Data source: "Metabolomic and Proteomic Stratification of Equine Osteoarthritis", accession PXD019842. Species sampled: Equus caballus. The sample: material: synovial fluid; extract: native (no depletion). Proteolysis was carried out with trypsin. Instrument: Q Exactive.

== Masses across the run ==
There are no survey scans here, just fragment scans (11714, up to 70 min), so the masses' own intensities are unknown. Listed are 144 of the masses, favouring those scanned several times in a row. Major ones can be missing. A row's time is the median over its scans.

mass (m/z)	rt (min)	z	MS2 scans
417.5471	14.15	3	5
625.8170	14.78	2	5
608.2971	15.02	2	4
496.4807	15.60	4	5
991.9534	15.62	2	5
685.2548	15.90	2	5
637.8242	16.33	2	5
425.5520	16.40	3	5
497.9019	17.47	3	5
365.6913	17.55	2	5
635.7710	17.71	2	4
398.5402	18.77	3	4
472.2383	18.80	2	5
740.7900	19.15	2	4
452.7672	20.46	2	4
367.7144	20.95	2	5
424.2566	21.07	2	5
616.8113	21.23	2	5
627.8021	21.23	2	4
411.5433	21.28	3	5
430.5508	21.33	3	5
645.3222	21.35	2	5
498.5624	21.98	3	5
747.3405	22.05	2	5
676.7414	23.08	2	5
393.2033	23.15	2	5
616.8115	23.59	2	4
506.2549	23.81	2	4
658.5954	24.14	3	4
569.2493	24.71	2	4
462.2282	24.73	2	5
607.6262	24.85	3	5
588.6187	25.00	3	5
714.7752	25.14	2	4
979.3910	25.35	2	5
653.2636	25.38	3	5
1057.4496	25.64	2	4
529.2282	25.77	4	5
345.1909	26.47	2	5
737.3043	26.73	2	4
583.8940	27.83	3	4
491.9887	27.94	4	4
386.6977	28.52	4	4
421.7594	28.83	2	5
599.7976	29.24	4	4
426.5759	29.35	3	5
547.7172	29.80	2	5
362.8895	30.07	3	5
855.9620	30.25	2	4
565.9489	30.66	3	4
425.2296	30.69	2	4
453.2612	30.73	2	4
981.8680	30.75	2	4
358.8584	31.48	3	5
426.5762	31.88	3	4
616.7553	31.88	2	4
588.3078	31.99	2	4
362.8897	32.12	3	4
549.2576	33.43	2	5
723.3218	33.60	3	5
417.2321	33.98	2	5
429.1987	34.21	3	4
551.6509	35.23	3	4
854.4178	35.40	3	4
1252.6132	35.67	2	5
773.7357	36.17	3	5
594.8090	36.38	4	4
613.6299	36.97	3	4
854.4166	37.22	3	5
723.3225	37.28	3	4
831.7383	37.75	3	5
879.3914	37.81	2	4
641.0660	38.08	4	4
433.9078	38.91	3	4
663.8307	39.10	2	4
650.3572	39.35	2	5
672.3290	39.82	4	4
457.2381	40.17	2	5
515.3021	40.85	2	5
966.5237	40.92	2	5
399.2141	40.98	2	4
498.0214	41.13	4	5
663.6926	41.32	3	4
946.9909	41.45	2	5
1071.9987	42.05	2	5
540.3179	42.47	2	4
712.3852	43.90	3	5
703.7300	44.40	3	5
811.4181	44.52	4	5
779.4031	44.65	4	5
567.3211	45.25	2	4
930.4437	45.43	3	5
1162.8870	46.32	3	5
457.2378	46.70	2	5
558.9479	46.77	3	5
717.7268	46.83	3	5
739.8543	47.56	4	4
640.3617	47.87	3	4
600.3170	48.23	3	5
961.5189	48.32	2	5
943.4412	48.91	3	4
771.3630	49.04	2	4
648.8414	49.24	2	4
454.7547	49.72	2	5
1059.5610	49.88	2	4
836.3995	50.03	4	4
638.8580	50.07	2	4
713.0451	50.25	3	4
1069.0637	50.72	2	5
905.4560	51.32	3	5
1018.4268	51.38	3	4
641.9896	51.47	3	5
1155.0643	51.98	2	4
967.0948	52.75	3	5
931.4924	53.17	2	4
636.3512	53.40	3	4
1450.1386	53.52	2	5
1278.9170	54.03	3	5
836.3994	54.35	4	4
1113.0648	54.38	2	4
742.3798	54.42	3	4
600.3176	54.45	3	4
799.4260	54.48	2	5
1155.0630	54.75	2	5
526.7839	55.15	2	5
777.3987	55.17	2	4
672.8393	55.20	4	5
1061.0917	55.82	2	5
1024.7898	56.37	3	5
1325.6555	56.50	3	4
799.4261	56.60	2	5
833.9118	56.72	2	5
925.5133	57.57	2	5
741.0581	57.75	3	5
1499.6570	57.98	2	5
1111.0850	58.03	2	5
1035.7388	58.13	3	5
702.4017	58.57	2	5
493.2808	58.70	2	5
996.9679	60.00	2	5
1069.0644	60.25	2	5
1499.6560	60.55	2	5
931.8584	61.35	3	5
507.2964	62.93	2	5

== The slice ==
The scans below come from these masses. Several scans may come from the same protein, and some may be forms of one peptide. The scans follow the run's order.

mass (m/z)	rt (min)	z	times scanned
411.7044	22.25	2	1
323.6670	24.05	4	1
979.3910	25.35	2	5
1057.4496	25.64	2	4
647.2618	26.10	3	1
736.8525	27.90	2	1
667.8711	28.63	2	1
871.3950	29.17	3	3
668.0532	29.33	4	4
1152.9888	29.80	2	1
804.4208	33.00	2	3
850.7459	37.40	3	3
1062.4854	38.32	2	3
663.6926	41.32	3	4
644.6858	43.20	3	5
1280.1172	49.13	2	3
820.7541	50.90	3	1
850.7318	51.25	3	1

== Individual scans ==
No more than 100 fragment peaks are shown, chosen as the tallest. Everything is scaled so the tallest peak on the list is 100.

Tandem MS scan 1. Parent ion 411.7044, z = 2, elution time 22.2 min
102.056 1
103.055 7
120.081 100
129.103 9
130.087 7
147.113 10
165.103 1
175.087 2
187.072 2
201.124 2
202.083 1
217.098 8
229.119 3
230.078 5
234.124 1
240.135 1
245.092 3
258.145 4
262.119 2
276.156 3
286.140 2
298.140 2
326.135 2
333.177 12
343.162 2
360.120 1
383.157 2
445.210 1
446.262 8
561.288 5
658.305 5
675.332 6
First choice: FNDLGEK (high)
From: Albumin (ALB, P35747)
Peak labels: Imm-E (102.056) | Imm-F (120.081) | y1-H2O (129.103) | y1-NH3 (130.087) | y1 (147.113) | internal GE (187.072) | internal DL-CO (201.124) | internal ND-CO (202.083) | internal DL (229.119) | internal ND (230.078) | a2 (234.124) | b2-NH3 (245.092) | y2-H2O (258.145) | b2 (262.119) | y2 (276.156) | internal DLG (286.140) | y3 (333.177) | internal NDL (343.162) | b3-NH3 (360.120) | y4 (446.262) | y5 (561.288) | y6-NH3 (658.305) | y6 (675.332)

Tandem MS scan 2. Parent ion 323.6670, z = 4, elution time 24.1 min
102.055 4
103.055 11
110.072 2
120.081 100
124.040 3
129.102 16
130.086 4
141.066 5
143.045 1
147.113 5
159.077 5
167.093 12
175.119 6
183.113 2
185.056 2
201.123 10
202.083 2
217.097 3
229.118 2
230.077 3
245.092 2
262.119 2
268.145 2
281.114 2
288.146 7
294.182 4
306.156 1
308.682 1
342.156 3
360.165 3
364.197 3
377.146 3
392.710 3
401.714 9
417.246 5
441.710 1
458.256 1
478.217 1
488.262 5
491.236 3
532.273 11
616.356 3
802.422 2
Compared with scan 1, the neutral mass is about 469.24 Da heavier. Recurring here: that scan's b2 and y1. Moved by the same mass: that scan's y3 to 802.422 (y6 here).
First choice: FNDLGEKH[+57.0215]FK (medium)
From: Albumin (ALB, P35747), if the peptide is right
Peak labels: Imm-E (102.055) | Imm-H (110.072) | Imm-F (120.081) | y1-H2O (129.102) | y1-NH3 (130.086) | y1 (147.113) | internal DL-CO (201.123) | internal ND-CO (202.083) | internal DL (229.118) | internal ND (230.077) | b2-NH3 (245.092) | b2 (262.119) | y6^3+ (268.145) | y2 (294.182) | y4^2+ (308.682) | internal H[+57.0215]F (342.156) | y5-H2O^2+ (364.197) | b3 (377.146) | y6-H2O^2+ (392.710) | y6^2+ (401.714) | y7^2+ (458.256) | y3 (488.262) | y4 (616.356) | y6 (802.422)

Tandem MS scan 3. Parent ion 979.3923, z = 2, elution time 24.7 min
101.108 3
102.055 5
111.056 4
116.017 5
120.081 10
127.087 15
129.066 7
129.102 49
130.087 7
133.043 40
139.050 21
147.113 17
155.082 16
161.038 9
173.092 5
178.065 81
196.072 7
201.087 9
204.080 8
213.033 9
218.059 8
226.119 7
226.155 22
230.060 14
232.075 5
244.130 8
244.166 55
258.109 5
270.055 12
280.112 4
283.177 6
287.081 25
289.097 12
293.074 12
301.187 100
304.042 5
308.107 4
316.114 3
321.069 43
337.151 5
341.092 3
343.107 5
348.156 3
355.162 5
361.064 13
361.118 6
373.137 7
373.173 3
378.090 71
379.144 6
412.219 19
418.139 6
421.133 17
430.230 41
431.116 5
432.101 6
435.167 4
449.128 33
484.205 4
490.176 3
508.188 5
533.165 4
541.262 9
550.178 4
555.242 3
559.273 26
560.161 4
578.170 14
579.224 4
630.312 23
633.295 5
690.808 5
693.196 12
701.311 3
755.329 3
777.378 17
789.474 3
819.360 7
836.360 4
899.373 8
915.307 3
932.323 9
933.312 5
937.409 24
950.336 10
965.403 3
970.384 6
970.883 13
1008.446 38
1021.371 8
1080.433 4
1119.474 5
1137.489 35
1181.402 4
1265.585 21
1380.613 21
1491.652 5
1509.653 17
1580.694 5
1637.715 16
First choice: C[+57.0215]C[+57.0215]GAEDKEAC[+57.0215]FAEEGPK (high)
From: a variant or close relative of Albumin (ALB, P35747)
Peak labels: Imm-K (101.108) | Imm-E (102.055) | Imm-F (120.081) | internal GP-CO (127.087) | internal GA (129.066) | y1-H2O (129.102) | y1-NH3 (130.087) | a1 (133.043) | y1 (147.113) | internal GP (155.082) | internal AE-CO (173.092) | internal AE (201.087) | internal AC[+57.0215]-CO (204.080) | internal C[+57.0215]G (218.059) | y2-H2O (226.155) | internal AC[+57.0215] (232.075) | internal DK (244.130) | y2 (244.166) | internal GAE (258.109) | internal C[+57.0215]F-CO (280.112) | y3-H2O (283.177) | internal C[+57.0215]GA (289.097) | a2 (293.074) | y3 (301.187) | internal C[+57.0215]F (308.107) | internal AED (316.114) | b2 (321.069) | internal EAC[+57.0215]-H2O (343.107) | internal FAE (348.156) | internal EDK-H2O (355.162) | internal EAC[+57.0215] (361.118) | internal GAED (373.137) | internal EDK (373.173) | b3 (378.090) | internal AC[+57.0215]F (379.144) | y4-H2O (412.219) | internal C[+57.0215]GAE (418.139) | a4 (421.133) | y4 (430.230) | b4-H2O (431.116) | b4 (449.128) | internal EAC[+57.0215]F (508.188) | y5-H2O (541.262) | a5 (550.178) | y5 (559.273) | b5-H2O (560.161) | b5 (578.170) | y6 (630.312) | y11^2+ (633.295) | y12^2+ (690.808) | b6 (693.196) | y13^2+ (755.329) | y7 (777.378) | y15^2+ (819.360) | y16^2+ (899.373) | b8-H2O (932.323) | b8-NH3 (933.312) | y8 (937.409) | b8 (950.336) | precursor-H2O^2+ (970.384) | precursor-NH3^2+ (970.883) | y9 (1008.446) | b9 (1021.371) | y10-H2O (1119.474) | y10 (1137.489) | b10 (1181.402) | y11 (1265.585) | y12 (1380.613) | y13-H2O (1491.652) | y13 (1509.653) | y14 (1580.694) | y15 (1637.715)

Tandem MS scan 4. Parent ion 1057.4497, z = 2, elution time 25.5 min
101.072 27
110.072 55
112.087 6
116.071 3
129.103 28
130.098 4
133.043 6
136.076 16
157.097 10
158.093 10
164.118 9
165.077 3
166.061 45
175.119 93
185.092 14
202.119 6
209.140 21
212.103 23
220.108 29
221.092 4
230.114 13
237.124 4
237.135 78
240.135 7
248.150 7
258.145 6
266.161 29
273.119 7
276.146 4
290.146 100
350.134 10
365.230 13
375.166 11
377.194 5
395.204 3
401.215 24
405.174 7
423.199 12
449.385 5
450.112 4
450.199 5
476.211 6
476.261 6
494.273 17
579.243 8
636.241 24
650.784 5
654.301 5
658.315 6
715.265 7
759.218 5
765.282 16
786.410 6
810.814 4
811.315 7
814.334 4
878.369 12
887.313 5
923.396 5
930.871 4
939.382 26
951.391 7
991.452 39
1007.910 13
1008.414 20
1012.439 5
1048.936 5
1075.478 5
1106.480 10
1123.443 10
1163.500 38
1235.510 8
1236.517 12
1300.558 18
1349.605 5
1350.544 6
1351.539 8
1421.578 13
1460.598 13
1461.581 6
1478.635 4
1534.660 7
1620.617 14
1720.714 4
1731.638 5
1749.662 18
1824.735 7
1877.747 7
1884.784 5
First choice: VHKEC[+57.0215]C[+57.0215]HGDLLEC[+57.0215]ADDR (high)
From: Albumin (ALB, P35747)
Peak labels: Imm-H (110.072) | Imm-R-NH3 (112.087) | Imm-C(cam) (133.043) | y1-NH3 (158.093) | y1 (175.119) | a2 (209.140) | b2 (237.135) | internal KE-H2O (240.135) | internal KE (258.145) | internal HK (266.161) | y2-NH3 (273.119) | y2 (290.146) | b3 (365.230) | internal HKE-H2O (377.194) | internal HKE (395.204) | y3 (405.174) | internal HGDL (423.199) | internal EC[+57.0215]C[+57.0215] (450.112) | y4 (476.211) | b4-H2O (476.261) | b4 (494.273) | y5 (636.241) | y11^2+ (650.784) | b5 (654.301) | y6 (765.282) | y13^2+ (810.814) | y13^2+ iso1 (811.315) | b6 (814.334) | y7 (878.369) | a7 (923.396) | y15-NH3^2+ (930.871) | y15^2+ (939.382) | b7 (951.391) | y8 (991.452) | y16^2+ (1007.910) | b8 (1008.414) | precursor-NH3^2+ (1048.936) | y9 (1106.480) | b9 (1123.443) | y10 (1163.500) | b10 (1236.517) | y11 (1300.558) | b11 (1349.605) | y12 (1460.598) | y13 (1620.617) | y14-H2O (1731.638) | y14 (1749.662) | b15 (1824.735) | y15 (1877.747)

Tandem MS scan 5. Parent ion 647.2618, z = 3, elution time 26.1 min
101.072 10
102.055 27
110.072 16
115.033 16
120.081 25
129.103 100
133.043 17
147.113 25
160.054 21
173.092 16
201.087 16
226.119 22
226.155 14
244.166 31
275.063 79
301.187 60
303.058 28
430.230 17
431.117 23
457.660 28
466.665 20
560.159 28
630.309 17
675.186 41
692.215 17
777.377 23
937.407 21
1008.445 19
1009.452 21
First choice: C[+57.0215]C[+57.0215]GAED[-18.0106]KEAC[+57.0215]FAEEGPK (low); alternatively C[+57.0215]C[+57.0215]GAE[-18.0106]DKEAC[+57.0215]FAEEGPK (very low); alternatively C[+57.0215]C[+57.0215]GAEDKE[-18.0106]AC[+57.0215]FAEEGPK (very low)
From: a variant or close relative of Albumin (ALB, P35747)
Peak labels for the leading candidate: Imm-E (102.055) | Imm-F (120.081) | y1-H2O (129.103) | a1 (133.043) | y1 (147.113) | internal AE-CO (173.092) | internal AE (201.087) | internal D[-18.0106]K (226.119) | y2-H2O (226.155) | y2 (244.166) | y3 (301.187) | b2-H2O (303.058) | y4 (430.230) | b4-H2O (431.117) | b8-H2O^2+ (457.660) | b8^2+ (466.665) | b5-H2O (560.159) | y6 (630.309) | b6 (675.186) | y7 (777.377) | y8 (937.407) | y9 (1008.445) | y9 iso1 (1009.452)

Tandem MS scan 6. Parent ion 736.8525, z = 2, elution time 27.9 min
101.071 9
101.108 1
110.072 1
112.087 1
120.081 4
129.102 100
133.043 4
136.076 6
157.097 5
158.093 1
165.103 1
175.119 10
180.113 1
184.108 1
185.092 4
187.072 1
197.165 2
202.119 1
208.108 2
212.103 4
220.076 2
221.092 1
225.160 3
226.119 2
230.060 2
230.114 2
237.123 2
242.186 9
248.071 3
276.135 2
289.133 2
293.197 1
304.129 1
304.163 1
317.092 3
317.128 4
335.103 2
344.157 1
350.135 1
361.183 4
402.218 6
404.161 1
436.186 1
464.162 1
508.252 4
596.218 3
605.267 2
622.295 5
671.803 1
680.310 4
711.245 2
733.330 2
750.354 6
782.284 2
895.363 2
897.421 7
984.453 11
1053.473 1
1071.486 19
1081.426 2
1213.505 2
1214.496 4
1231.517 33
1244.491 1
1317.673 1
First choice: LKC[+57.0215]SSFQNFGER (high)
From: Albumin (ALB, P35747)
Peak labels: Imm-Q (101.071) | Imm-K (101.108) | Imm-R-NH3 (112.087) | Imm-F (120.081) | Imm-C(cam) (133.043) | y1-NH3 (158.093) | y1 (175.119) | internal GE (187.072) | internal C[+57.0215]S-CO (220.076) | b2-NH3 (225.160) | internal C[+57.0215]S-H2O (230.060) | b2 (242.186) | internal C[+57.0215]S (248.071) | internal FQ (276.135) | internal KC[+57.0215] (289.133) | y2 (304.163) | internal C[+57.0215]SS-H2O (317.092) | internal C[+57.0215]SS (335.103) | y3-NH3 (344.157) | y3 (361.183) | b3 (402.218) | y4 (508.252) | y5-NH3 (605.267) | y5 (622.295) | y11^2+ (680.310) | y6-NH3 (733.330) | y6 (750.354) | y7 (897.421) | y8 (984.453) | y9-H2O (1053.473) | y9 (1071.486) | y10-H2O (1213.505) | y10-NH3 (1214.496) | y10 (1231.517)

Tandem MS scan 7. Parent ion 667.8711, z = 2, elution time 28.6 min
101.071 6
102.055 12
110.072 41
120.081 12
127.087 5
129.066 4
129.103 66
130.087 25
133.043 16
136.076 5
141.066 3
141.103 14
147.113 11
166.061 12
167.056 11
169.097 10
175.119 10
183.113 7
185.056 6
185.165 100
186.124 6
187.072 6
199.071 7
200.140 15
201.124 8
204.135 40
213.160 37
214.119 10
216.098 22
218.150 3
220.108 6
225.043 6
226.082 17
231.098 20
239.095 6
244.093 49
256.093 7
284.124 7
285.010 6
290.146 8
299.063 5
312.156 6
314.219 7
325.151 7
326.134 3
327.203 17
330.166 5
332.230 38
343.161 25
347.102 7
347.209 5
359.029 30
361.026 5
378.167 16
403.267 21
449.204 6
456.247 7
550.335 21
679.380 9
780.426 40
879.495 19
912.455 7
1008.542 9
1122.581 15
First choice: LVNEVTEFAK[+57.0215]K (medium)
From: Albumin (ALB, P35747), if the peptide is right
Peak labels: Imm-E (102.055) | Imm-F (120.081) | y1-H2O (129.103) | y1-NH3 (130.087) | y1 (147.113) | a2 (185.165) | b2 (213.160) | internal EVT-H2O (312.156) | y2-H2O (314.219) | internal VNE-H2O (325.151) | b3 (327.203) | internal EVT (330.166) | y2 (332.230) | internal VNE (343.161) | internal TEF (378.167) | y3 (403.267) | internal TEFA (449.204) | b4 (456.247) | y4 (550.335) | y5 (679.380) | y6 (780.426) | y7 (879.495) | y8 (1008.542) | y9 (1122.581)

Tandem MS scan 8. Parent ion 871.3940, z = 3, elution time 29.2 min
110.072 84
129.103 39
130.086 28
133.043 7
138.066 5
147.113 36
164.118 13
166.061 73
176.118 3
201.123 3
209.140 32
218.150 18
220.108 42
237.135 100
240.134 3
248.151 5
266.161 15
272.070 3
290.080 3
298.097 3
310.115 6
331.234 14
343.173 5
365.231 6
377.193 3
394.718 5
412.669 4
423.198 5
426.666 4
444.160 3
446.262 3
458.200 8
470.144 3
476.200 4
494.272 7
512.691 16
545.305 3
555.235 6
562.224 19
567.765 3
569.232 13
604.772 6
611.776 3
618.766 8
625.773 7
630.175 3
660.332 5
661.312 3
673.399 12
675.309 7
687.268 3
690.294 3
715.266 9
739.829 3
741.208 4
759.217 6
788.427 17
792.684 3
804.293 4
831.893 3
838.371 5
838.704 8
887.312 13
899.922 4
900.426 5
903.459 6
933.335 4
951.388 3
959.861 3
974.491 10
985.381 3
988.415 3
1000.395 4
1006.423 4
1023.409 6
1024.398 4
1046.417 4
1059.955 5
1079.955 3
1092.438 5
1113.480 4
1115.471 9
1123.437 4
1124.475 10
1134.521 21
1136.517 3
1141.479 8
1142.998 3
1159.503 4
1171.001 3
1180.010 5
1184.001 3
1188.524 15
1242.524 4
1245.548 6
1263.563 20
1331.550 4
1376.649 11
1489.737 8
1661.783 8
Against scan 4, this peptide measures about 498.28 Da heavier. Shared peaks include that scan's b2, b3, b4, b7 and b9. Shifted by that mass: that scan's y1 to 673.399 (y6 here), y2 to 788.427 (y7 here), y3 to 903.459 (y8 here), y4 to 974.491 (y9 here), y5 to 1134.521 (y10 here).
First choice: VHKEC[+57.0215]C[+57.0215]HGDLLEC[+57.0215]ADDRADLAK (high)
From: Albumin (ALB, P35747)
Peak labels: Imm-H (110.072) | y1-H2O (129.103) | y1-NH3 (130.086) | Imm-C(cam) (133.043) | y1 (147.113) | y2-NH3 (201.123) | a2 (209.140) | y2 (218.150) | b2 (237.135) | internal HK (266.161) | internal EC[+57.0215]-H2O (272.070) | internal EC[+57.0215] (290.080) | internal C[+57.0215]H (298.097) | internal HGD (310.115) | y3 (331.234) | internal DRA (343.173) | b3 (365.231) | y7^2+ (394.718) | internal HGDL (423.198) | y4 (446.262) | internal ADDR (458.200) | internal C[+57.0215]HGD (470.144) | b7^2+ (476.200) | b4 (494.272) | internal HKEC[+57.0215] (555.235) | b9^2+ (562.224) | y10^2+ (567.765) | b10^2+ (618.766) | y6 (673.399) | b11^2+ (675.309) | b12^2+ (739.829) | y7 (788.427) | y20^3+ (792.684) | y21^3+ (838.371) | y21^3+ iso1 (838.704) | y16^2+ (899.922) | y16^2+ iso1 (900.426) | y8 (903.459) | b7 (951.388) | y9 (974.491) | y18^2+ (1059.955) | y19-H2O^2+ (1115.471) | b9 (1123.437) | y19^2+ (1124.475) | y10 (1134.521) | b19^2+ (1141.479) | y20-NH3^2+ (1180.010) | y20^2+ (1188.524) | y11-H2O (1245.548) | y11 (1263.563) | y12 (1376.649) | y13 (1489.737) | y15 (1661.783)

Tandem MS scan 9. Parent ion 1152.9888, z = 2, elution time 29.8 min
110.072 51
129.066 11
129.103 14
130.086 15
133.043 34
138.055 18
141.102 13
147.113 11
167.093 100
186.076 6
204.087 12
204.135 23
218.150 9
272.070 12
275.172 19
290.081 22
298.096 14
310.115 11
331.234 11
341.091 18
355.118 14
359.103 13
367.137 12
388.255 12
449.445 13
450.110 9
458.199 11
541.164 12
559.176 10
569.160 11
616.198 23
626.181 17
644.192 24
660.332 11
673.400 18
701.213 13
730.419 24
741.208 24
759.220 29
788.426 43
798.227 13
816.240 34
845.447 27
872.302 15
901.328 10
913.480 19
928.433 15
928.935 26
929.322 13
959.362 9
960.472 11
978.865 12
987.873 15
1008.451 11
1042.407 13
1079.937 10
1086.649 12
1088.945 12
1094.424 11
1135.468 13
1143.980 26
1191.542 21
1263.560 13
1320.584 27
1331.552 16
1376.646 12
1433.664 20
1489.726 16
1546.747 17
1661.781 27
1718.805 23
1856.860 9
First choice: EC[+57.0215]C[+57.0215]HGDLLEC[+57.0215]AD[+57.0215]DRADLAK (low); alternatively EC[+57.0215]C[+57.0215]HGDLLEC[+57.0215]ADD[+57.0215]RADLAK (very low); alternatively EC[+57.0215]C[+57.0215]HGDLLEC[+57.0215]ADDRAD[+57.0215]LAK (very low)
From: Albumin (ALB, P35747), if the peptide is right
Peak labels for the leading candidate: Imm-H (110.072) | y1-H2O (129.103) | y1-NH3 (130.086) | Imm-C(cam) (133.043) | y1 (147.113) | y2 (218.150) | b2-H2O (272.070) | b2 (290.081) | internal C[+57.0215]H (298.096) | internal HGD (310.115) | y3 (331.234) | internal C[+57.0215]HG (355.118) | b3 (450.110) | internal DRAD (458.199) | b4-H2O (569.160) | a5 (616.198) | b5-H2O (626.181) | b5 (644.192) | y6 (673.400) | b6-H2O (741.208) | b6 (759.220) | y7 (788.426) | b7 (872.302) | y16^2+ (928.433) | y16^2+ iso1 (928.935) | y8 (960.472) | b16-H2O^2+ (978.865) | b16^2+ (987.873) | y17^2+ (1008.451) | b18^2+ (1079.937) | precursor-H2O^2+ (1143.980) | y10 (1191.542) | y11 (1320.584) | y12 (1433.664) | y13 (1546.747) | y14 (1661.781) | y15 (1718.805)

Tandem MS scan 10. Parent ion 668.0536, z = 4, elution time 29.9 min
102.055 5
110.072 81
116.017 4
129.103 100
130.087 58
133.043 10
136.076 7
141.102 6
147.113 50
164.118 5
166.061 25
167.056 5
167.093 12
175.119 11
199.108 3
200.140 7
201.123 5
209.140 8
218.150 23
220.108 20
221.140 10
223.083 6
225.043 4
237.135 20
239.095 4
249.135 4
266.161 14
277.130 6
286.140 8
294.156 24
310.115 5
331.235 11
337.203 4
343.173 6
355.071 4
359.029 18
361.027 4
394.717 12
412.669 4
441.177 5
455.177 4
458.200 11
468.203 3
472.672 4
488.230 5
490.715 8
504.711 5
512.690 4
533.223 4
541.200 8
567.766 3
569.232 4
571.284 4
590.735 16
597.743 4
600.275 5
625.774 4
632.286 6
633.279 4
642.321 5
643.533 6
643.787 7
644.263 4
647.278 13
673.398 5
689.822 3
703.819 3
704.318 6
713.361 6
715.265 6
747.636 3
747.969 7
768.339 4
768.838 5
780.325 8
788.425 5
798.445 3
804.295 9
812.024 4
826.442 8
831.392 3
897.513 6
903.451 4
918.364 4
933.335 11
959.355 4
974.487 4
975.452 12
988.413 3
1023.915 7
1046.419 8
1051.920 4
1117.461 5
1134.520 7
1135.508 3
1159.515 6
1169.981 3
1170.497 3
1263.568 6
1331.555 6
First choice: VHKEC[+57.0215]C[+57.0215]H[+57.0215]GDLLEC[+57.0215]ADDRADLAK (very low); alternatively VH[+57.0215]KEC[+57.0215]C[+57.0215]HGDLLEC[+57.0215]ADDRADLAK (very low); alternatively VHK[+57.0215]EC[+57.0215]C[+57.0215]HGDLLEC[+57.0215]ADDRADLAK (very low); alternatively VHKE[+57.0215]C[+57.0215]C[+57.0215]HGDLLEC[+57.0215]ADDRADLAK (very low)
From: Albumin (ALB, P35747), if the peptide is right
Peak labels for the leading candidate: Imm-E (102.055) | Imm-H (110.072) | y1-H2O (129.103) | y1-NH3 (130.087) | Imm-C(cam) (133.043) | y1 (147.113) | y2-H2O (200.140) | y2-NH3 (201.123) | a2 (209.140) | y2 (218.150) | b2 (237.135) | internal GDL (286.140) | y3 (331.235) | y6^2+ (337.203) | internal DRA (343.173) | y7^2+ (394.717) | internal ADDR (458.200) | b7^2+ (504.711) | b8^2+ (533.223) | y10^2+ (567.766) | b9^2+ (590.735) | y11^2+ (632.286) | b10^2+ (647.278) | y6 (673.398) | b11^2+ (703.819) | b11^2+ iso1 (704.318) | b12^2+ (768.339) | b12^2+ iso1 (768.838) | b19^3+ (780.325) | y7 (788.425) | y15^2+ (831.392) | y8 (903.451) | y9 (974.487) | y10 (1134.520) | b19^2+ (1169.981) | y11 (1263.568)

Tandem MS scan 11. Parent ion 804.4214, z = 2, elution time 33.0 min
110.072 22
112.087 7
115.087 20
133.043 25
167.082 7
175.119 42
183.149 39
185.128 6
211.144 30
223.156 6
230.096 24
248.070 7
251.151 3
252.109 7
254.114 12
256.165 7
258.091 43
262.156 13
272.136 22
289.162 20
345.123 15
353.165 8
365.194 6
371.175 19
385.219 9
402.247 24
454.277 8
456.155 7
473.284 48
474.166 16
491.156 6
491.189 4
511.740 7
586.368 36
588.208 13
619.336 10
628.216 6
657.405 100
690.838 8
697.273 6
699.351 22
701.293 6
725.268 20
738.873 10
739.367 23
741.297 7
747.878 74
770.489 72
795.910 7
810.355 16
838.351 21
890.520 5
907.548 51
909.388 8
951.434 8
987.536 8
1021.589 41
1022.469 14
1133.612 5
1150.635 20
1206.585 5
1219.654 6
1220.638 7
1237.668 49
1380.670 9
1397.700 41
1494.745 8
First choice: LPC[+57.0215]SENHLALALNR (high)
From: Albumin (ALB, P35747)
Peak labels: Imm-H (110.072) | Imm-R-NH3 (112.087) | Imm-C(cam) (133.043) | y1 (175.119) | a2 (183.149) | internal LA (185.128) | b2 (211.144) | internal HL-CO (223.156) | internal PC[+57.0215]-CO (230.096) | internal C[+57.0215]S (248.070) | internal HL (251.151) | internal NH (252.109) | internal ALA (256.165) | internal PC[+57.0215] (258.091) | y2-NH3 (272.136) | y2 (289.162) | internal PC[+57.0215]S (345.123) | b3-H2O (353.165) | internal NHL (365.194) | b3 (371.175) | y3-NH3 (385.219) | y3 (402.247) | y8^2+ (454.277) | y4 (473.284) | internal PC[+57.0215]SE (474.166) | internal C[+57.0215]SEN (491.156) | b9^2+ (511.740) | y5 (586.368) | internal PC[+57.0215]SEN (588.208) | y11^2+ (619.336) | y6 (657.405) | y12-NH3^2+ (690.838) | y12^2+ (699.351) | b6 (701.293) | internal PC[+57.0215]SENH (725.268) | y13-H2O^2+ (738.873) | y13-NH3^2+ (739.367) | y13^2+ (747.878) | y7 (770.489) | precursor-NH3^2+ (795.910) | a7 (810.355) | b7 (838.351) | y8-NH3 (890.520) | y8 (907.548) | b8 (951.434) | y9 (1021.589) | b9 (1022.469) | y10-NH3 (1133.612) | y10 (1150.635) | b11 (1206.585) | y11-H2O (1219.654) | y11-NH3 (1220.638) | y11 (1237.668) | y12-NH3 (1380.670) | y12 (1397.700) | y13 (1494.745)

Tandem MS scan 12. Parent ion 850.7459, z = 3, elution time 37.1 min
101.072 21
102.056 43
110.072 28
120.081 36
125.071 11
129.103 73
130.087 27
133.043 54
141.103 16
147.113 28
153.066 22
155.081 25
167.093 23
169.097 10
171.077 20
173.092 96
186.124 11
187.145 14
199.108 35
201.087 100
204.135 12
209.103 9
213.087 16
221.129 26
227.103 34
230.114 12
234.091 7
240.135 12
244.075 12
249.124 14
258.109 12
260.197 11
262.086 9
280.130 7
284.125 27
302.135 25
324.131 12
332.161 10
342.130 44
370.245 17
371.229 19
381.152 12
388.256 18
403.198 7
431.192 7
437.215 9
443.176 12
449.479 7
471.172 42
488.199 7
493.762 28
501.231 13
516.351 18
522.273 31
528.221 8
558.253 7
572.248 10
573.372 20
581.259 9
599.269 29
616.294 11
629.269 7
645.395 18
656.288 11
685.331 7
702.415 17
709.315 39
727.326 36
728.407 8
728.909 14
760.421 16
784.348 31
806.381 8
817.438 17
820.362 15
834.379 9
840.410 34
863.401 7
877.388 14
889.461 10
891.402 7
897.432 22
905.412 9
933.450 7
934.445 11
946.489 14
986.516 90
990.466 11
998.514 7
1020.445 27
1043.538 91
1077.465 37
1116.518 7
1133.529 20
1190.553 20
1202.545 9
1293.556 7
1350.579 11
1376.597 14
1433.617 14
First choice: AETFTFHAD[+57.0215]IC[+57.0215]TLPEDEKQIK (very low); alternatively AETFTFHADIC[+57.0215]TLPE[+57.0215]DEKQIK (very low); alternatively AETFTFHADIC[+57.0215]TLPEDEK[+57.0215]QIK (very low); alternatively AETFTFH[+57.0215]ADIC[+57.0215]TLPEDEKQIK (very low)
From: Albumin (ALB, P35747), if the peptide is right
Peak labels for the leading candidate: Imm-Q (101.072) | Imm-E (102.056) | Imm-H (110.072) | Imm-F (120.081) | y1-H2O (129.103) | y1-NH3 (130.087) | Imm-C(cam) (133.043) | y1 (147.113) | a2 (173.092) | b2 (201.087) | y2 (260.197) | b3-H2O (284.125) | b3 (302.135) | internal PED (342.130) | y3-H2O (370.245) | y3-NH3 (371.229) | internal HAD[+57.0215] (381.152) | y3 (388.256) | b4-H2O (431.192) | internal PEDE (471.172) | y8^2+ (493.762) | internal DEKQ (501.231) | y4 (516.351) | internal FHAD[+57.0215] (528.221) | internal PEDEK (599.269) | y5 (645.395) | internal PEDEKQ (727.326) | y6 (760.421) | a7 (806.381) | b7 (834.379) | y7 (889.461) | b8 (905.412) | y8 (986.516) | b9 (1077.465) | b10 (1190.553) | b11 (1350.579) | b12-H2O (1433.617)

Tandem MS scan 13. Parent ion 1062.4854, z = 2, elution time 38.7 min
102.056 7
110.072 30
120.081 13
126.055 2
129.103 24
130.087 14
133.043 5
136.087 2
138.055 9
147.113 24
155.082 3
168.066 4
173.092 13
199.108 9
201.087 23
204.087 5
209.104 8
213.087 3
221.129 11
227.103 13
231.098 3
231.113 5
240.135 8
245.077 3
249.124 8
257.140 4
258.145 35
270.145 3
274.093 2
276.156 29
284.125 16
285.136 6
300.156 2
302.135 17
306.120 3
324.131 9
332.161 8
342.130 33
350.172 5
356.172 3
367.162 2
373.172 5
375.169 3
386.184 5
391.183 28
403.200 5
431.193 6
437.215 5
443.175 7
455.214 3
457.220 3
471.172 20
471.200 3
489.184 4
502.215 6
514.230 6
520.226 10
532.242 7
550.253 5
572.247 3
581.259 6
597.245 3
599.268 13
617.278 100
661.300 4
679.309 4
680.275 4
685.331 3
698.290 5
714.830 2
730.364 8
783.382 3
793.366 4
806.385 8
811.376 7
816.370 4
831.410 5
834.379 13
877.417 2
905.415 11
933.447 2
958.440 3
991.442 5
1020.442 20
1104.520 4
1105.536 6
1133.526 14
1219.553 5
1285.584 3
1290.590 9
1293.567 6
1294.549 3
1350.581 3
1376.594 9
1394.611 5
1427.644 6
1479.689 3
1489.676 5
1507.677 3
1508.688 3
First choice: AETFTFHADIC[+57.0215]TLPEDEK (high)
From: Albumin (ALB, P35747)
Peak labels: Imm-E (102.056) | Imm-H (110.072) | Imm-F (120.081) | y1-H2O (129.103) | y1-NH3 (130.087) | Imm-C(cam) (133.043) | y1 (147.113) | a2 (173.092) | internal PE-CO (199.108) | b2 (201.087) | internal HA (209.104) | internal ET-H2O (213.087) | internal TF-CO (221.129) | internal PE (227.103) | internal ET (231.098) | internal TF-H2O (231.113) | internal ED (245.077) | internal TF (249.124) | internal FH-CO (257.140) | y2-H2O (258.145) | y2 (276.156) | b3-H2O (284.125) | internal FH (285.136) | internal ADI (300.156) | b3 (302.135) | internal HAD (324.131) | internal TFT-H2O (332.161) | internal PED (342.130) | internal TFT (350.172) | internal FHA (356.172) | y3-H2O (373.172) | internal IC[+57.0215]T (375.169) | internal TFH (386.184) | y3 (391.183) | b4-H2O (431.193) | internal HADI (437.215) | internal LPED (455.214) | internal TFHA (457.220) | internal PEDE (471.172) | internal FHAD (471.200) | y4-H2O (502.215) | y4 (520.226) | b5-H2O (532.242) | b5 (550.253) | y5-H2O (599.268) | y5 (617.278) | b6-H2O (679.309) | y6 (730.364) | a7 (806.385) | b7-H2O (816.370) | y7 (831.410) | b7 (834.379) | a8 (877.417) | b8 (905.415) | y8 (991.442) | b9 (1020.442) | y9 (1104.520) | a10 (1105.536) | b10 (1133.526) | y10 (1219.553) | y11 (1290.590) | b11 (1293.567) | b12-H2O (1376.594) | b12 (1394.611) | y12 (1427.644) | a13 (1479.689) | b13-H2O (1489.676) | b13 (1507.677) | b13 iso1 (1508.688)

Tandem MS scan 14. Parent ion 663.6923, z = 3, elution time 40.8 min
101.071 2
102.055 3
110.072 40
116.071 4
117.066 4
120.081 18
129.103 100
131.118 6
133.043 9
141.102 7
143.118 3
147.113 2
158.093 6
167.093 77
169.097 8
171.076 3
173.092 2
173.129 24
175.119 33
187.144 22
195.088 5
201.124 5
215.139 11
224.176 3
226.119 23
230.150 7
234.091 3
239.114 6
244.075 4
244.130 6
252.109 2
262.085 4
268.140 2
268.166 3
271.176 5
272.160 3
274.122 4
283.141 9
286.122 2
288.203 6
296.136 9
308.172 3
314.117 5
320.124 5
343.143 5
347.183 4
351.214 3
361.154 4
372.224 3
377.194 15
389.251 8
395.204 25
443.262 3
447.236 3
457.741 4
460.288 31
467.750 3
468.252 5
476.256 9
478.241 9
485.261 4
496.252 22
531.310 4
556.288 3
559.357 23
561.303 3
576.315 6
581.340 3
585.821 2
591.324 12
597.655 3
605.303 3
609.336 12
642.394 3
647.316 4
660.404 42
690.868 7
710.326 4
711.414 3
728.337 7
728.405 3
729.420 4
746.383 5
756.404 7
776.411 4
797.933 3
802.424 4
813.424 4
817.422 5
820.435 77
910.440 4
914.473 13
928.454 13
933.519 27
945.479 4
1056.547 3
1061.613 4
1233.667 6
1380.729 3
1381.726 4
First choice: SLH[+57.0215]TLFGDKLC[+57.0215]TVATLR (low); alternatively [+57.0215]-SLHTLFGDKLC[+57.0215]TVATLR (very low)
From: Albumin (ALB, P35747)
Peak labels for the leading candidate: Imm-H (110.072) | Imm-F (120.081) | Imm-C(cam) (133.043) | y1-NH3 (158.093) | internal AT (173.092) | a2 (173.129) | y1 (175.119) | internal TL-CO (187.144) | b2 (201.124) | internal TL (215.139) | internal C[+57.0215]T-CO (234.091) | internal C[+57.0215]T-H2O (244.075) | internal DK (244.130) | internal C[+57.0215]T (262.085) | internal H[+57.0215]T-CO (268.140) | y2-NH3 (271.176) | internal TVA (272.160) | internal LC[+57.0215] (274.122) | y2 (288.203) | internal H[+57.0215]T (296.136) | internal LH[+57.0215] (308.172) | internal FGD (320.124) | internal C[+57.0215]TV-H2O (343.143) | internal C[+57.0215]TV (361.154) | y3-NH3 (372.224) | b3-H2O (377.194) | y3 (389.251) | b3 (395.204) | y4-NH3 (443.262) | y4 (460.288) | b4-H2O (478.241) | b4 (496.252) | y9^2+ (531.310) | internal H[+57.0215]TLF (556.288) | y5 (559.357) | b10-H2O^2+ (576.315) | a5 (581.340) | b5-H2O (591.324) | b5 (609.336) | y6-H2O (642.394) | y6 (660.404) | y12^2+ (690.868) | a6 (728.405) | b6 (756.404) | y14^2+ (797.933) | y7-H2O (802.424) | b7 (813.424) | y7 (820.435) | b8-H2O (910.440) | b8 (928.454) | y8 (933.519) | b9 (1056.547) | y9 (1061.613) | y11 (1233.667) | y12 (1380.729) | y12 iso1 (1381.726)

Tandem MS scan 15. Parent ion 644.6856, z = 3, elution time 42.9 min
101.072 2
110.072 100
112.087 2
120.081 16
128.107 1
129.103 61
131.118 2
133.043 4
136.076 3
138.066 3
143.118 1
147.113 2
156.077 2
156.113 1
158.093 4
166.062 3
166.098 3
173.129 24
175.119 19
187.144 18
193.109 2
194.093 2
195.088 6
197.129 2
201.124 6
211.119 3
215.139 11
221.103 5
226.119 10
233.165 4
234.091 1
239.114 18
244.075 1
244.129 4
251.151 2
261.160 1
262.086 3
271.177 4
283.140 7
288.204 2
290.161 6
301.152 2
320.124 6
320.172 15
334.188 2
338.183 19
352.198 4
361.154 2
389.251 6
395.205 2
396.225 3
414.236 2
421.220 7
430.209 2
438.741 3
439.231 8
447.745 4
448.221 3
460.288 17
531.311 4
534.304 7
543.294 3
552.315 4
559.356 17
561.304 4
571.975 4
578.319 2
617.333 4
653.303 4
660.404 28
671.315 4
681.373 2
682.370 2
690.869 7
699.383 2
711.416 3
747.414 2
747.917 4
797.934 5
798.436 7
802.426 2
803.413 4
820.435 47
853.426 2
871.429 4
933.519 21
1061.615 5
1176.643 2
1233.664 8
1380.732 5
First choice: SLHTLFGDKLC[+57.0215]TVATLR (high)
From: Albumin (ALB, P35747)
Peak labels: Imm-H (110.072) | Imm-R-NH3 (112.087) | Imm-F (120.081) | Imm-C(cam) (133.043) | y1-NH3 (158.093) | a2 (173.129) | y1 (175.119) | internal TL-CO (187.144) | internal TL-H2O (197.129) | b2 (201.124) | internal HT-CO (211.119) | internal TL (215.139) | internal HT-H2O (221.103) | internal LF-CO (233.165) | internal C[+57.0215]T-CO (234.091) | internal HT (239.114) | internal C[+57.0215]T-H2O (244.075) | internal DK (244.129) | internal LH (251.151) | internal LF (261.160) | internal C[+57.0215]T (262.086) | y2-NH3 (271.177) | y2 (288.204) | internal GDK (301.152) | internal FGD (320.124) | b3-H2O (320.172) | internal LHT-H2O (334.188) | b3 (338.183) | internal LHT (352.198) | internal C[+57.0215]TV (361.154) | y3 (389.251) | internal GDKL (414.236) | b4-H2O (421.220) | b4 (439.231) | internal FGDK (448.221) | y4 (460.288) | y9^2+ (531.311) | b5-H2O (534.304) | b5 (552.315) | y5 (559.356) | y11^2+ (617.333) | y6 (660.404) | b6-H2O (681.373) | y12^2+ (690.869) | b6 (699.383) | y13^2+ (747.414) | y13^2+ iso1 (747.917) | y14^2+ (797.934) | y14^2+ iso1 (798.436) | y7-H2O (802.426) | y7-NH3 (803.413) | y7 (820.435) | b8-H2O (853.426) | b8 (871.429) | y8 (933.519) | y9 (1061.615) | y10 (1176.643) | y11 (1233.664) | y12 (1380.732)

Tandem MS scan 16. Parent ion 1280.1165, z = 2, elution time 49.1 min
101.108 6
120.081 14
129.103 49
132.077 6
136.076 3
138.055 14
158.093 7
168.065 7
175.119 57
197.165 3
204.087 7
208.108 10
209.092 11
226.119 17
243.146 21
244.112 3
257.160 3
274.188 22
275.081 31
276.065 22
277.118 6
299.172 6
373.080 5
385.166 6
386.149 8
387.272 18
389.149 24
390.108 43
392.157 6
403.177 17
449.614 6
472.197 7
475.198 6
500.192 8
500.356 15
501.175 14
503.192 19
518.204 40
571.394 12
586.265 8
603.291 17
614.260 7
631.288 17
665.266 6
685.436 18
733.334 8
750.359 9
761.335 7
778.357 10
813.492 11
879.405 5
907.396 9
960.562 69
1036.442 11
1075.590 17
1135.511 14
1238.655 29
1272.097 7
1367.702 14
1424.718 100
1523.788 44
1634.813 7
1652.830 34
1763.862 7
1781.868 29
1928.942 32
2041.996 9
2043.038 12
First choice: KNC[+57.0215]DLFEEVGEYDFQNALIVR (high)
From: Albumin (ALB, P35747)
Peak labels: a1 (101.108) | Imm-F (120.081) | Imm-Y (136.076) | y1-NH3 (158.093) | y1 (175.119) | b2-NH3 (226.119) | b2 (243.146) | y2-NH3 (257.160) | y2 (274.188) | internal NC[+57.0215] (275.081) | internal C[+57.0215]D (276.065) | internal FE (277.118) | internal NAL (299.172) | b3-H2O (385.166) | b3-NH3 (386.149) | y3 (387.272) | internal C[+57.0215]DL (389.149) | internal NC[+57.0215]D (390.108) | b3 (403.177) | b4-H2O (500.192) | y4 (500.356) | b4-NH3 (501.175) | internal NC[+57.0215]DL (503.192) | b4 (518.204) | y5 (571.394) | a5 (603.291) | b5-NH3 (614.260) | b5 (631.288) | y6 (685.436) | a6 (750.359) | b6-NH3 (761.335) | b6 (778.357) | y7 (813.492) | a7 (879.405) | b7 (907.396) | y8 (960.562) | b8 (1036.442) | y9 (1075.590) | b9 (1135.511) | y10 (1238.655) | y11 (1367.702) | y12 (1424.718) | y13 (1523.788) | y14-H2O (1634.813) | y14 (1652.830) | y15-H2O (1763.862) | y15 (1781.868) | y16 (1928.942)

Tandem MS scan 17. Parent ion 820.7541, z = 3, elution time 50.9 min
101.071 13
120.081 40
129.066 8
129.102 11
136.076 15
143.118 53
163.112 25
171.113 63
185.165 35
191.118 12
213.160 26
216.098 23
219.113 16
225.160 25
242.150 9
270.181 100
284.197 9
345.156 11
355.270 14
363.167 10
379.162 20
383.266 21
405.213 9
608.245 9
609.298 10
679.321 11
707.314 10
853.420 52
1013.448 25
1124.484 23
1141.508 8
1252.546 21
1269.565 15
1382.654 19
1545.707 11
First choice: GLVLVAFSQYLQQC[+57.0215]PFED[-18.0106]HVK (low); alternatively GLVLVAFSQYLQQC[+57.0215]PFE[-18.0106]DHVK (very low)
From: Albumin (ALB, P35747)
Peak labels for the leading candidate: Imm-Q (101.071) | Imm-F (120.081) | y1-H2O (129.102) | Imm-Y (136.076) | a2 (143.118) | b2 (171.113) | internal LV-CO (185.165) | internal AF-CO (191.118) | internal LV (213.160) | internal SQ (216.098) | internal AF (219.113) | internal LQ (242.150) | b3 (270.181) | internal LVA (284.197) | internal FSQ-H2O (345.156) | a4 (355.270) | internal FSQ (363.167) | internal SQY (379.162) | b4 (383.266) | internal QYL (405.213) | internal PFED[-18.0106]H (608.245) | y5 (609.298) | internal PFED[-18.0106]HV (707.314) | y7 (853.420) | y8 (1013.448) | y9-NH3 (1124.484) | y9 (1141.508) | y10-NH3 (1252.546) | y10 (1269.565) | y11 (1382.654) | y12 (1545.707)

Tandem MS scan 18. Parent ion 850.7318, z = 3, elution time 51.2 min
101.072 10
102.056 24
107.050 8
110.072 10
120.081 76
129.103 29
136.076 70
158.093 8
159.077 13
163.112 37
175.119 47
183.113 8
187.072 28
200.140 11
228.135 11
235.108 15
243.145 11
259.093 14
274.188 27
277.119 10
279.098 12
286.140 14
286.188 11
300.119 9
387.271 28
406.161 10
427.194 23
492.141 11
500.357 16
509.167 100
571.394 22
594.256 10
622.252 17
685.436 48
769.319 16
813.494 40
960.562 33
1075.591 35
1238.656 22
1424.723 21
Relative to scan 16, this peptide measures about 9.04 Da lighter. Recurring here: that scan's y4, y5, y6, y7, y8, y9, y10 and y12. Shifted by that mass: that scan's b4 to 509.167, b5 to 622.252, b6 to 769.319.
First choice: KNC[+47.9847]DLFEEVGEYDFQNALIVR (fairly high)
From: Albumin (ALB, P35747)
Peak labels: Imm-Q (101.072) | Imm-E (102.056) | Imm-F (120.081) | Imm-Y (136.076) | y1-NH3 (158.093) | internal GE-CO (159.077) | y1 (175.119) | internal GE (187.072) | b2 (243.145) | internal EE (259.093) | y2 (274.188) | internal FE (277.119) | internal YD (279.098) | internal EVG (286.140) | y3 (387.271) | internal FEE (406.161) | b4-NH3 (492.141) | y4 (500.357) | b4 (509.167) | y5 (571.394) | a5 (594.256) | b5 (622.252) | y6 (685.436) | b6 (769.319) | y7 (813.494) | y8 (960.562) | y9 (1075.591) | y10 (1238.656) | y12 (1424.723)

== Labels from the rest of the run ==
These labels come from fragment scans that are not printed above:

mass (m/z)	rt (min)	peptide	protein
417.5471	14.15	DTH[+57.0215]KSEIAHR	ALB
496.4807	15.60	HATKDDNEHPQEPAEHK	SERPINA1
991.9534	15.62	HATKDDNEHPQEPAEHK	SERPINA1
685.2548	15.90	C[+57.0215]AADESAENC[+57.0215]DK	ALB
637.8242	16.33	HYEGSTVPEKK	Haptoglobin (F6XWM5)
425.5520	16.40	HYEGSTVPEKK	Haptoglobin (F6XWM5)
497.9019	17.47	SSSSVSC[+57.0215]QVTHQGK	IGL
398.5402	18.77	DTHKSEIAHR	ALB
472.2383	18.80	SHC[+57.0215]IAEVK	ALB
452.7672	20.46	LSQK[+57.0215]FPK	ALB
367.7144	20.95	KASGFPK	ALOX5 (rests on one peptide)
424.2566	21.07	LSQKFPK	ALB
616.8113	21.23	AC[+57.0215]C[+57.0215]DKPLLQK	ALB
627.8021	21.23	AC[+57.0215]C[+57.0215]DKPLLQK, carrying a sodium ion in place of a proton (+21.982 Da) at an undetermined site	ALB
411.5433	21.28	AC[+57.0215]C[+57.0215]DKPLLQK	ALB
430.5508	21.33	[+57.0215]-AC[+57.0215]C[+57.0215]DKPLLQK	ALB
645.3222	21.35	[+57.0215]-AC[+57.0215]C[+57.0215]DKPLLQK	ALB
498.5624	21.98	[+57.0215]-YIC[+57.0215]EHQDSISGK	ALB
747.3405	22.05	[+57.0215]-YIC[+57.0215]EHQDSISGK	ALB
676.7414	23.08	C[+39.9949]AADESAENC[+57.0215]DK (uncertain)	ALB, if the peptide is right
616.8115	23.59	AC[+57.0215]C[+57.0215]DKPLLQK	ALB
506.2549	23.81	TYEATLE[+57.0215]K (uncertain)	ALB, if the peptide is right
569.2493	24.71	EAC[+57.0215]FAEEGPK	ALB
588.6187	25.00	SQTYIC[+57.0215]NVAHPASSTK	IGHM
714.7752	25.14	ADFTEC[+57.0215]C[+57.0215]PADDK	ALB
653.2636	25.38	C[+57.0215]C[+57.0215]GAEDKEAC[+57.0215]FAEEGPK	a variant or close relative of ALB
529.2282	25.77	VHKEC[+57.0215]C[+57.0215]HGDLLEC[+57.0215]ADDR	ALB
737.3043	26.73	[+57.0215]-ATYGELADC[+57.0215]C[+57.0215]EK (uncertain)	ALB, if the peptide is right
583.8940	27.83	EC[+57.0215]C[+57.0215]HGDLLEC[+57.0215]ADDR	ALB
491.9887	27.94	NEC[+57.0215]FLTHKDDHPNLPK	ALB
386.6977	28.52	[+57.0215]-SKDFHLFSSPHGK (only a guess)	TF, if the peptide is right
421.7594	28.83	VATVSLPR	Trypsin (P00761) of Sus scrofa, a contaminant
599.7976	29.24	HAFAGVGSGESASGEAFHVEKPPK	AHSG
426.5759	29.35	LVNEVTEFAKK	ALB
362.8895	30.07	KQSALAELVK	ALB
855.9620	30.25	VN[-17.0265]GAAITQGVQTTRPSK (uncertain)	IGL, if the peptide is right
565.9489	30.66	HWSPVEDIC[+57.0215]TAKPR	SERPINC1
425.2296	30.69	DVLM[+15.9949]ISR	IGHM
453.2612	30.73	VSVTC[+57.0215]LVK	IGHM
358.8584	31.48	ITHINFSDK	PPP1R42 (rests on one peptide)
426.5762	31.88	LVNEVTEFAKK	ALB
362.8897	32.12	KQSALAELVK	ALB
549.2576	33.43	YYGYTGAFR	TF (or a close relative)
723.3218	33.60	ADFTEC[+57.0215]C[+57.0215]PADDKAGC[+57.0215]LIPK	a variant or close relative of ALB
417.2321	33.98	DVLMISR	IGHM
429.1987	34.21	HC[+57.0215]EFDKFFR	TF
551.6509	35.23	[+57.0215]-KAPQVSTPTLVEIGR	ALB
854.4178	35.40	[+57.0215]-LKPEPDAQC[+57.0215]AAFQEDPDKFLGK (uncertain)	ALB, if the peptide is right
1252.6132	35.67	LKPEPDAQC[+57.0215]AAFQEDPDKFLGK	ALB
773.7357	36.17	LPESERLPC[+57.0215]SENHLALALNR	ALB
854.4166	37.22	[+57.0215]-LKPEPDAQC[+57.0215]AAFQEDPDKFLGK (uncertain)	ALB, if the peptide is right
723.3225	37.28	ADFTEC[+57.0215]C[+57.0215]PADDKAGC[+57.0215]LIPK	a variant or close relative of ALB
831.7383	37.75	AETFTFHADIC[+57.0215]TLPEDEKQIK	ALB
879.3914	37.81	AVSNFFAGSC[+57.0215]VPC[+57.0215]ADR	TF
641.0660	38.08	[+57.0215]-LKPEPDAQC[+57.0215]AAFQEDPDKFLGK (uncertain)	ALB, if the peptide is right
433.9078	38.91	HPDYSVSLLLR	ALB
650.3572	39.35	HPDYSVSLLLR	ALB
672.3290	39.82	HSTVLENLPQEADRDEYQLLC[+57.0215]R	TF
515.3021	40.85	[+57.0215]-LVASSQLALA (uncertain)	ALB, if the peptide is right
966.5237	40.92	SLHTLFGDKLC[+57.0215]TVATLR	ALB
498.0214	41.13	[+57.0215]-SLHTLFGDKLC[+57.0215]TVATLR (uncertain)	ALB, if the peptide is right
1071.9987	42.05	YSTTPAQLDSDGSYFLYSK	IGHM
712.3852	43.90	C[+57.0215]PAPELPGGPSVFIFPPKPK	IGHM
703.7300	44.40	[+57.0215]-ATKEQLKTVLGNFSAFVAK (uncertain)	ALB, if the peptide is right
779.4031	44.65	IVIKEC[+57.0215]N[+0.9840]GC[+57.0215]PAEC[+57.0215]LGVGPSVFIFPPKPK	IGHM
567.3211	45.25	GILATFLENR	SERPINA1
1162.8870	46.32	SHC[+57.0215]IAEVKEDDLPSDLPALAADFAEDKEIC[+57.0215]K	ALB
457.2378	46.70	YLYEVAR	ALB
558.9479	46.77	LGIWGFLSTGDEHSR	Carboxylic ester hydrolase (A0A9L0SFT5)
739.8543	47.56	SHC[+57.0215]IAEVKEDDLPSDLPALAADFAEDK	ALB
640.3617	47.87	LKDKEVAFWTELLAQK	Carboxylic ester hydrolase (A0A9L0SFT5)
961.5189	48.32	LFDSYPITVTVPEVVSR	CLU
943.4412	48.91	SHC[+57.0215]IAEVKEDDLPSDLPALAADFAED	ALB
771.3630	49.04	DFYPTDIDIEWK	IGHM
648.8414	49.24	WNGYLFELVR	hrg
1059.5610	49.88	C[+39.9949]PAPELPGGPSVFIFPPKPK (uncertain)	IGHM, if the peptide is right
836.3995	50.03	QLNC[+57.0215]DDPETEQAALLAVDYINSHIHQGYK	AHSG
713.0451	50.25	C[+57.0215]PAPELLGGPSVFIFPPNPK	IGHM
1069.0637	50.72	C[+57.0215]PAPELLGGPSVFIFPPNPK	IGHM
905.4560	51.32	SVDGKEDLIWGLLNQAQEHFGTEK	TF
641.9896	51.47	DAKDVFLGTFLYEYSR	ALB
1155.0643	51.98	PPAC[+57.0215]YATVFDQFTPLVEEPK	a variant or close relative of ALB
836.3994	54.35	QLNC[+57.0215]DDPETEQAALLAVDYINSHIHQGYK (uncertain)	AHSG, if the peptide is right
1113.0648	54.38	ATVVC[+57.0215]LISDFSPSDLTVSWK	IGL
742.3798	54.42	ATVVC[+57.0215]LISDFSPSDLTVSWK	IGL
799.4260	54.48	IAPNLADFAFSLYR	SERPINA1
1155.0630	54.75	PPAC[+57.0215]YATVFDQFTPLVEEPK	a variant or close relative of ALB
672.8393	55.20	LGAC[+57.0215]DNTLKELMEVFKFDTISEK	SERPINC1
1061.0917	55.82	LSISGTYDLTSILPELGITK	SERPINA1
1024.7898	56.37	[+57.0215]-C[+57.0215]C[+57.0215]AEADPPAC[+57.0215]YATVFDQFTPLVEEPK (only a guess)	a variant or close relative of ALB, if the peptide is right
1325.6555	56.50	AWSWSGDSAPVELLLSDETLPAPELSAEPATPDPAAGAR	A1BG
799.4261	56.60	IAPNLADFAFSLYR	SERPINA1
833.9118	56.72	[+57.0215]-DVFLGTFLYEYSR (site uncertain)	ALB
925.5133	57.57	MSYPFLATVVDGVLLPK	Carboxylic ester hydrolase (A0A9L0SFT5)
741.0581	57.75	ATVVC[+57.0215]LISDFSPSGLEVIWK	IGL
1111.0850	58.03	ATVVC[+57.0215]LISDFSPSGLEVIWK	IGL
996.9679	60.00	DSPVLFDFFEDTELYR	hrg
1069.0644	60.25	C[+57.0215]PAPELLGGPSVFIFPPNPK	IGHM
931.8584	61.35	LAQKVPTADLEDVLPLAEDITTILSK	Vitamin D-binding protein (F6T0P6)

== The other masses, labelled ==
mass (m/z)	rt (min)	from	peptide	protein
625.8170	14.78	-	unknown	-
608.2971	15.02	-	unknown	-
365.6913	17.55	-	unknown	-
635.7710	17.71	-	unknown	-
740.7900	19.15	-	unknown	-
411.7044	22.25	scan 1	FNDLGEK	ALB
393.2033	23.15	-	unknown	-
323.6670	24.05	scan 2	FNDLGEKH[+57.0215]FK (uncertain)	ALB, if the peptide is right
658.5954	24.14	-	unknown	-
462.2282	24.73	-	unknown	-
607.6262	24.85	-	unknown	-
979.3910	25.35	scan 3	C[+57.0215]C[+57.0215]GAEDKEAC[+57.0215]FAEEGPK	a variant or close relative of ALB
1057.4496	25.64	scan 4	VHKEC[+57.0215]C[+57.0215]HGDLLEC[+57.0215]ADDR	ALB
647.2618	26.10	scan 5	C[+57.0215]C[+57.0215]GAED[-18.0106]KEAC[+57.0215]FAEEGPK (site uncertain)	a variant or close relative of ALB
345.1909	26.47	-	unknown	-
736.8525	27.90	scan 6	LKC[+57.0215]SSFQNFGER	ALB
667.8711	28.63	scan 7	LVNEVTEFAK[+57.0215]K (uncertain)	ALB, if the peptide is right
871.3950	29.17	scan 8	VHKEC[+57.0215]C[+57.0215]HGDLLEC[+57.0215]ADDRADLAK	ALB
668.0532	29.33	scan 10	VHKEC[+57.0215]C[+57.0215]H[+57.0215]GDLLEC[+57.0215]ADDRADLAK (only a guess)	ALB, if the peptide is right
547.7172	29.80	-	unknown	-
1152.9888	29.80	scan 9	EC[+57.0215]C[+57.0215]HGDLLEC[+57.0215]AD[+57.0215]DRADLAK (only a guess)	ALB, if the peptide is right
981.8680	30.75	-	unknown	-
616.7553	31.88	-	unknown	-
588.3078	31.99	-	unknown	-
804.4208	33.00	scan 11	LPC[+57.0215]SENHLALALNR	ALB
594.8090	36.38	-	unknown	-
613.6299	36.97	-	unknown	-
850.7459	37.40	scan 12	AETFTFHAD[+57.0215]IC[+57.0215]TLPEDEKQIK (only a guess)	ALB, if the peptide is right
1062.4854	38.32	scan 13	AETFTFHADIC[+57.0215]TLPEDEK	ALB
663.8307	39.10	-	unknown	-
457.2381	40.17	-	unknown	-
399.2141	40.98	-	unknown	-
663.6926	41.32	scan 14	SLH[+57.0215]TLFGDKLC[+57.0215]TVATLR (site uncertain)	ALB
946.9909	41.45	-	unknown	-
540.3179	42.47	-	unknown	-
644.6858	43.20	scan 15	SLHTLFGDKLC[+57.0215]TVATLR	ALB
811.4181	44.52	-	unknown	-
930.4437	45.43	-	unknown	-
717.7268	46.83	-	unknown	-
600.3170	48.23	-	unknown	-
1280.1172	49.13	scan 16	KNC[+57.0215]DLFEEVGEYDFQNALIVR	ALB
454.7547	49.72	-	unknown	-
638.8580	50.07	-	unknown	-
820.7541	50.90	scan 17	GLVLVAFSQYLQQC[+57.0215]PFED[-18.0106]HVK (site uncertain)	ALB
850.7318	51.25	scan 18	KNC[+47.9847]DLFEEVGEYDFQNALIVR	ALB
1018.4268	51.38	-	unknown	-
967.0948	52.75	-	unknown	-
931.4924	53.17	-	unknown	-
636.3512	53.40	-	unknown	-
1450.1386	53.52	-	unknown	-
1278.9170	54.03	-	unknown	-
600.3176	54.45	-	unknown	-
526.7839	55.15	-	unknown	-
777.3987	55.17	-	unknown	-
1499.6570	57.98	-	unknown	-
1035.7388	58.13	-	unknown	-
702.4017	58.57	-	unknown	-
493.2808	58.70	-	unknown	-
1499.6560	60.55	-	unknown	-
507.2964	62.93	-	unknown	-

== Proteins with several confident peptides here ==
- Scans 1, 3, 4, 5, 6, 8, 11, 13, 14, 15, 16, 17 and 18: 10 peptides of Albumin (ALB, P35747) or of its close relatives. Scans 2, 7, 9, 10 and 12 may belong here too.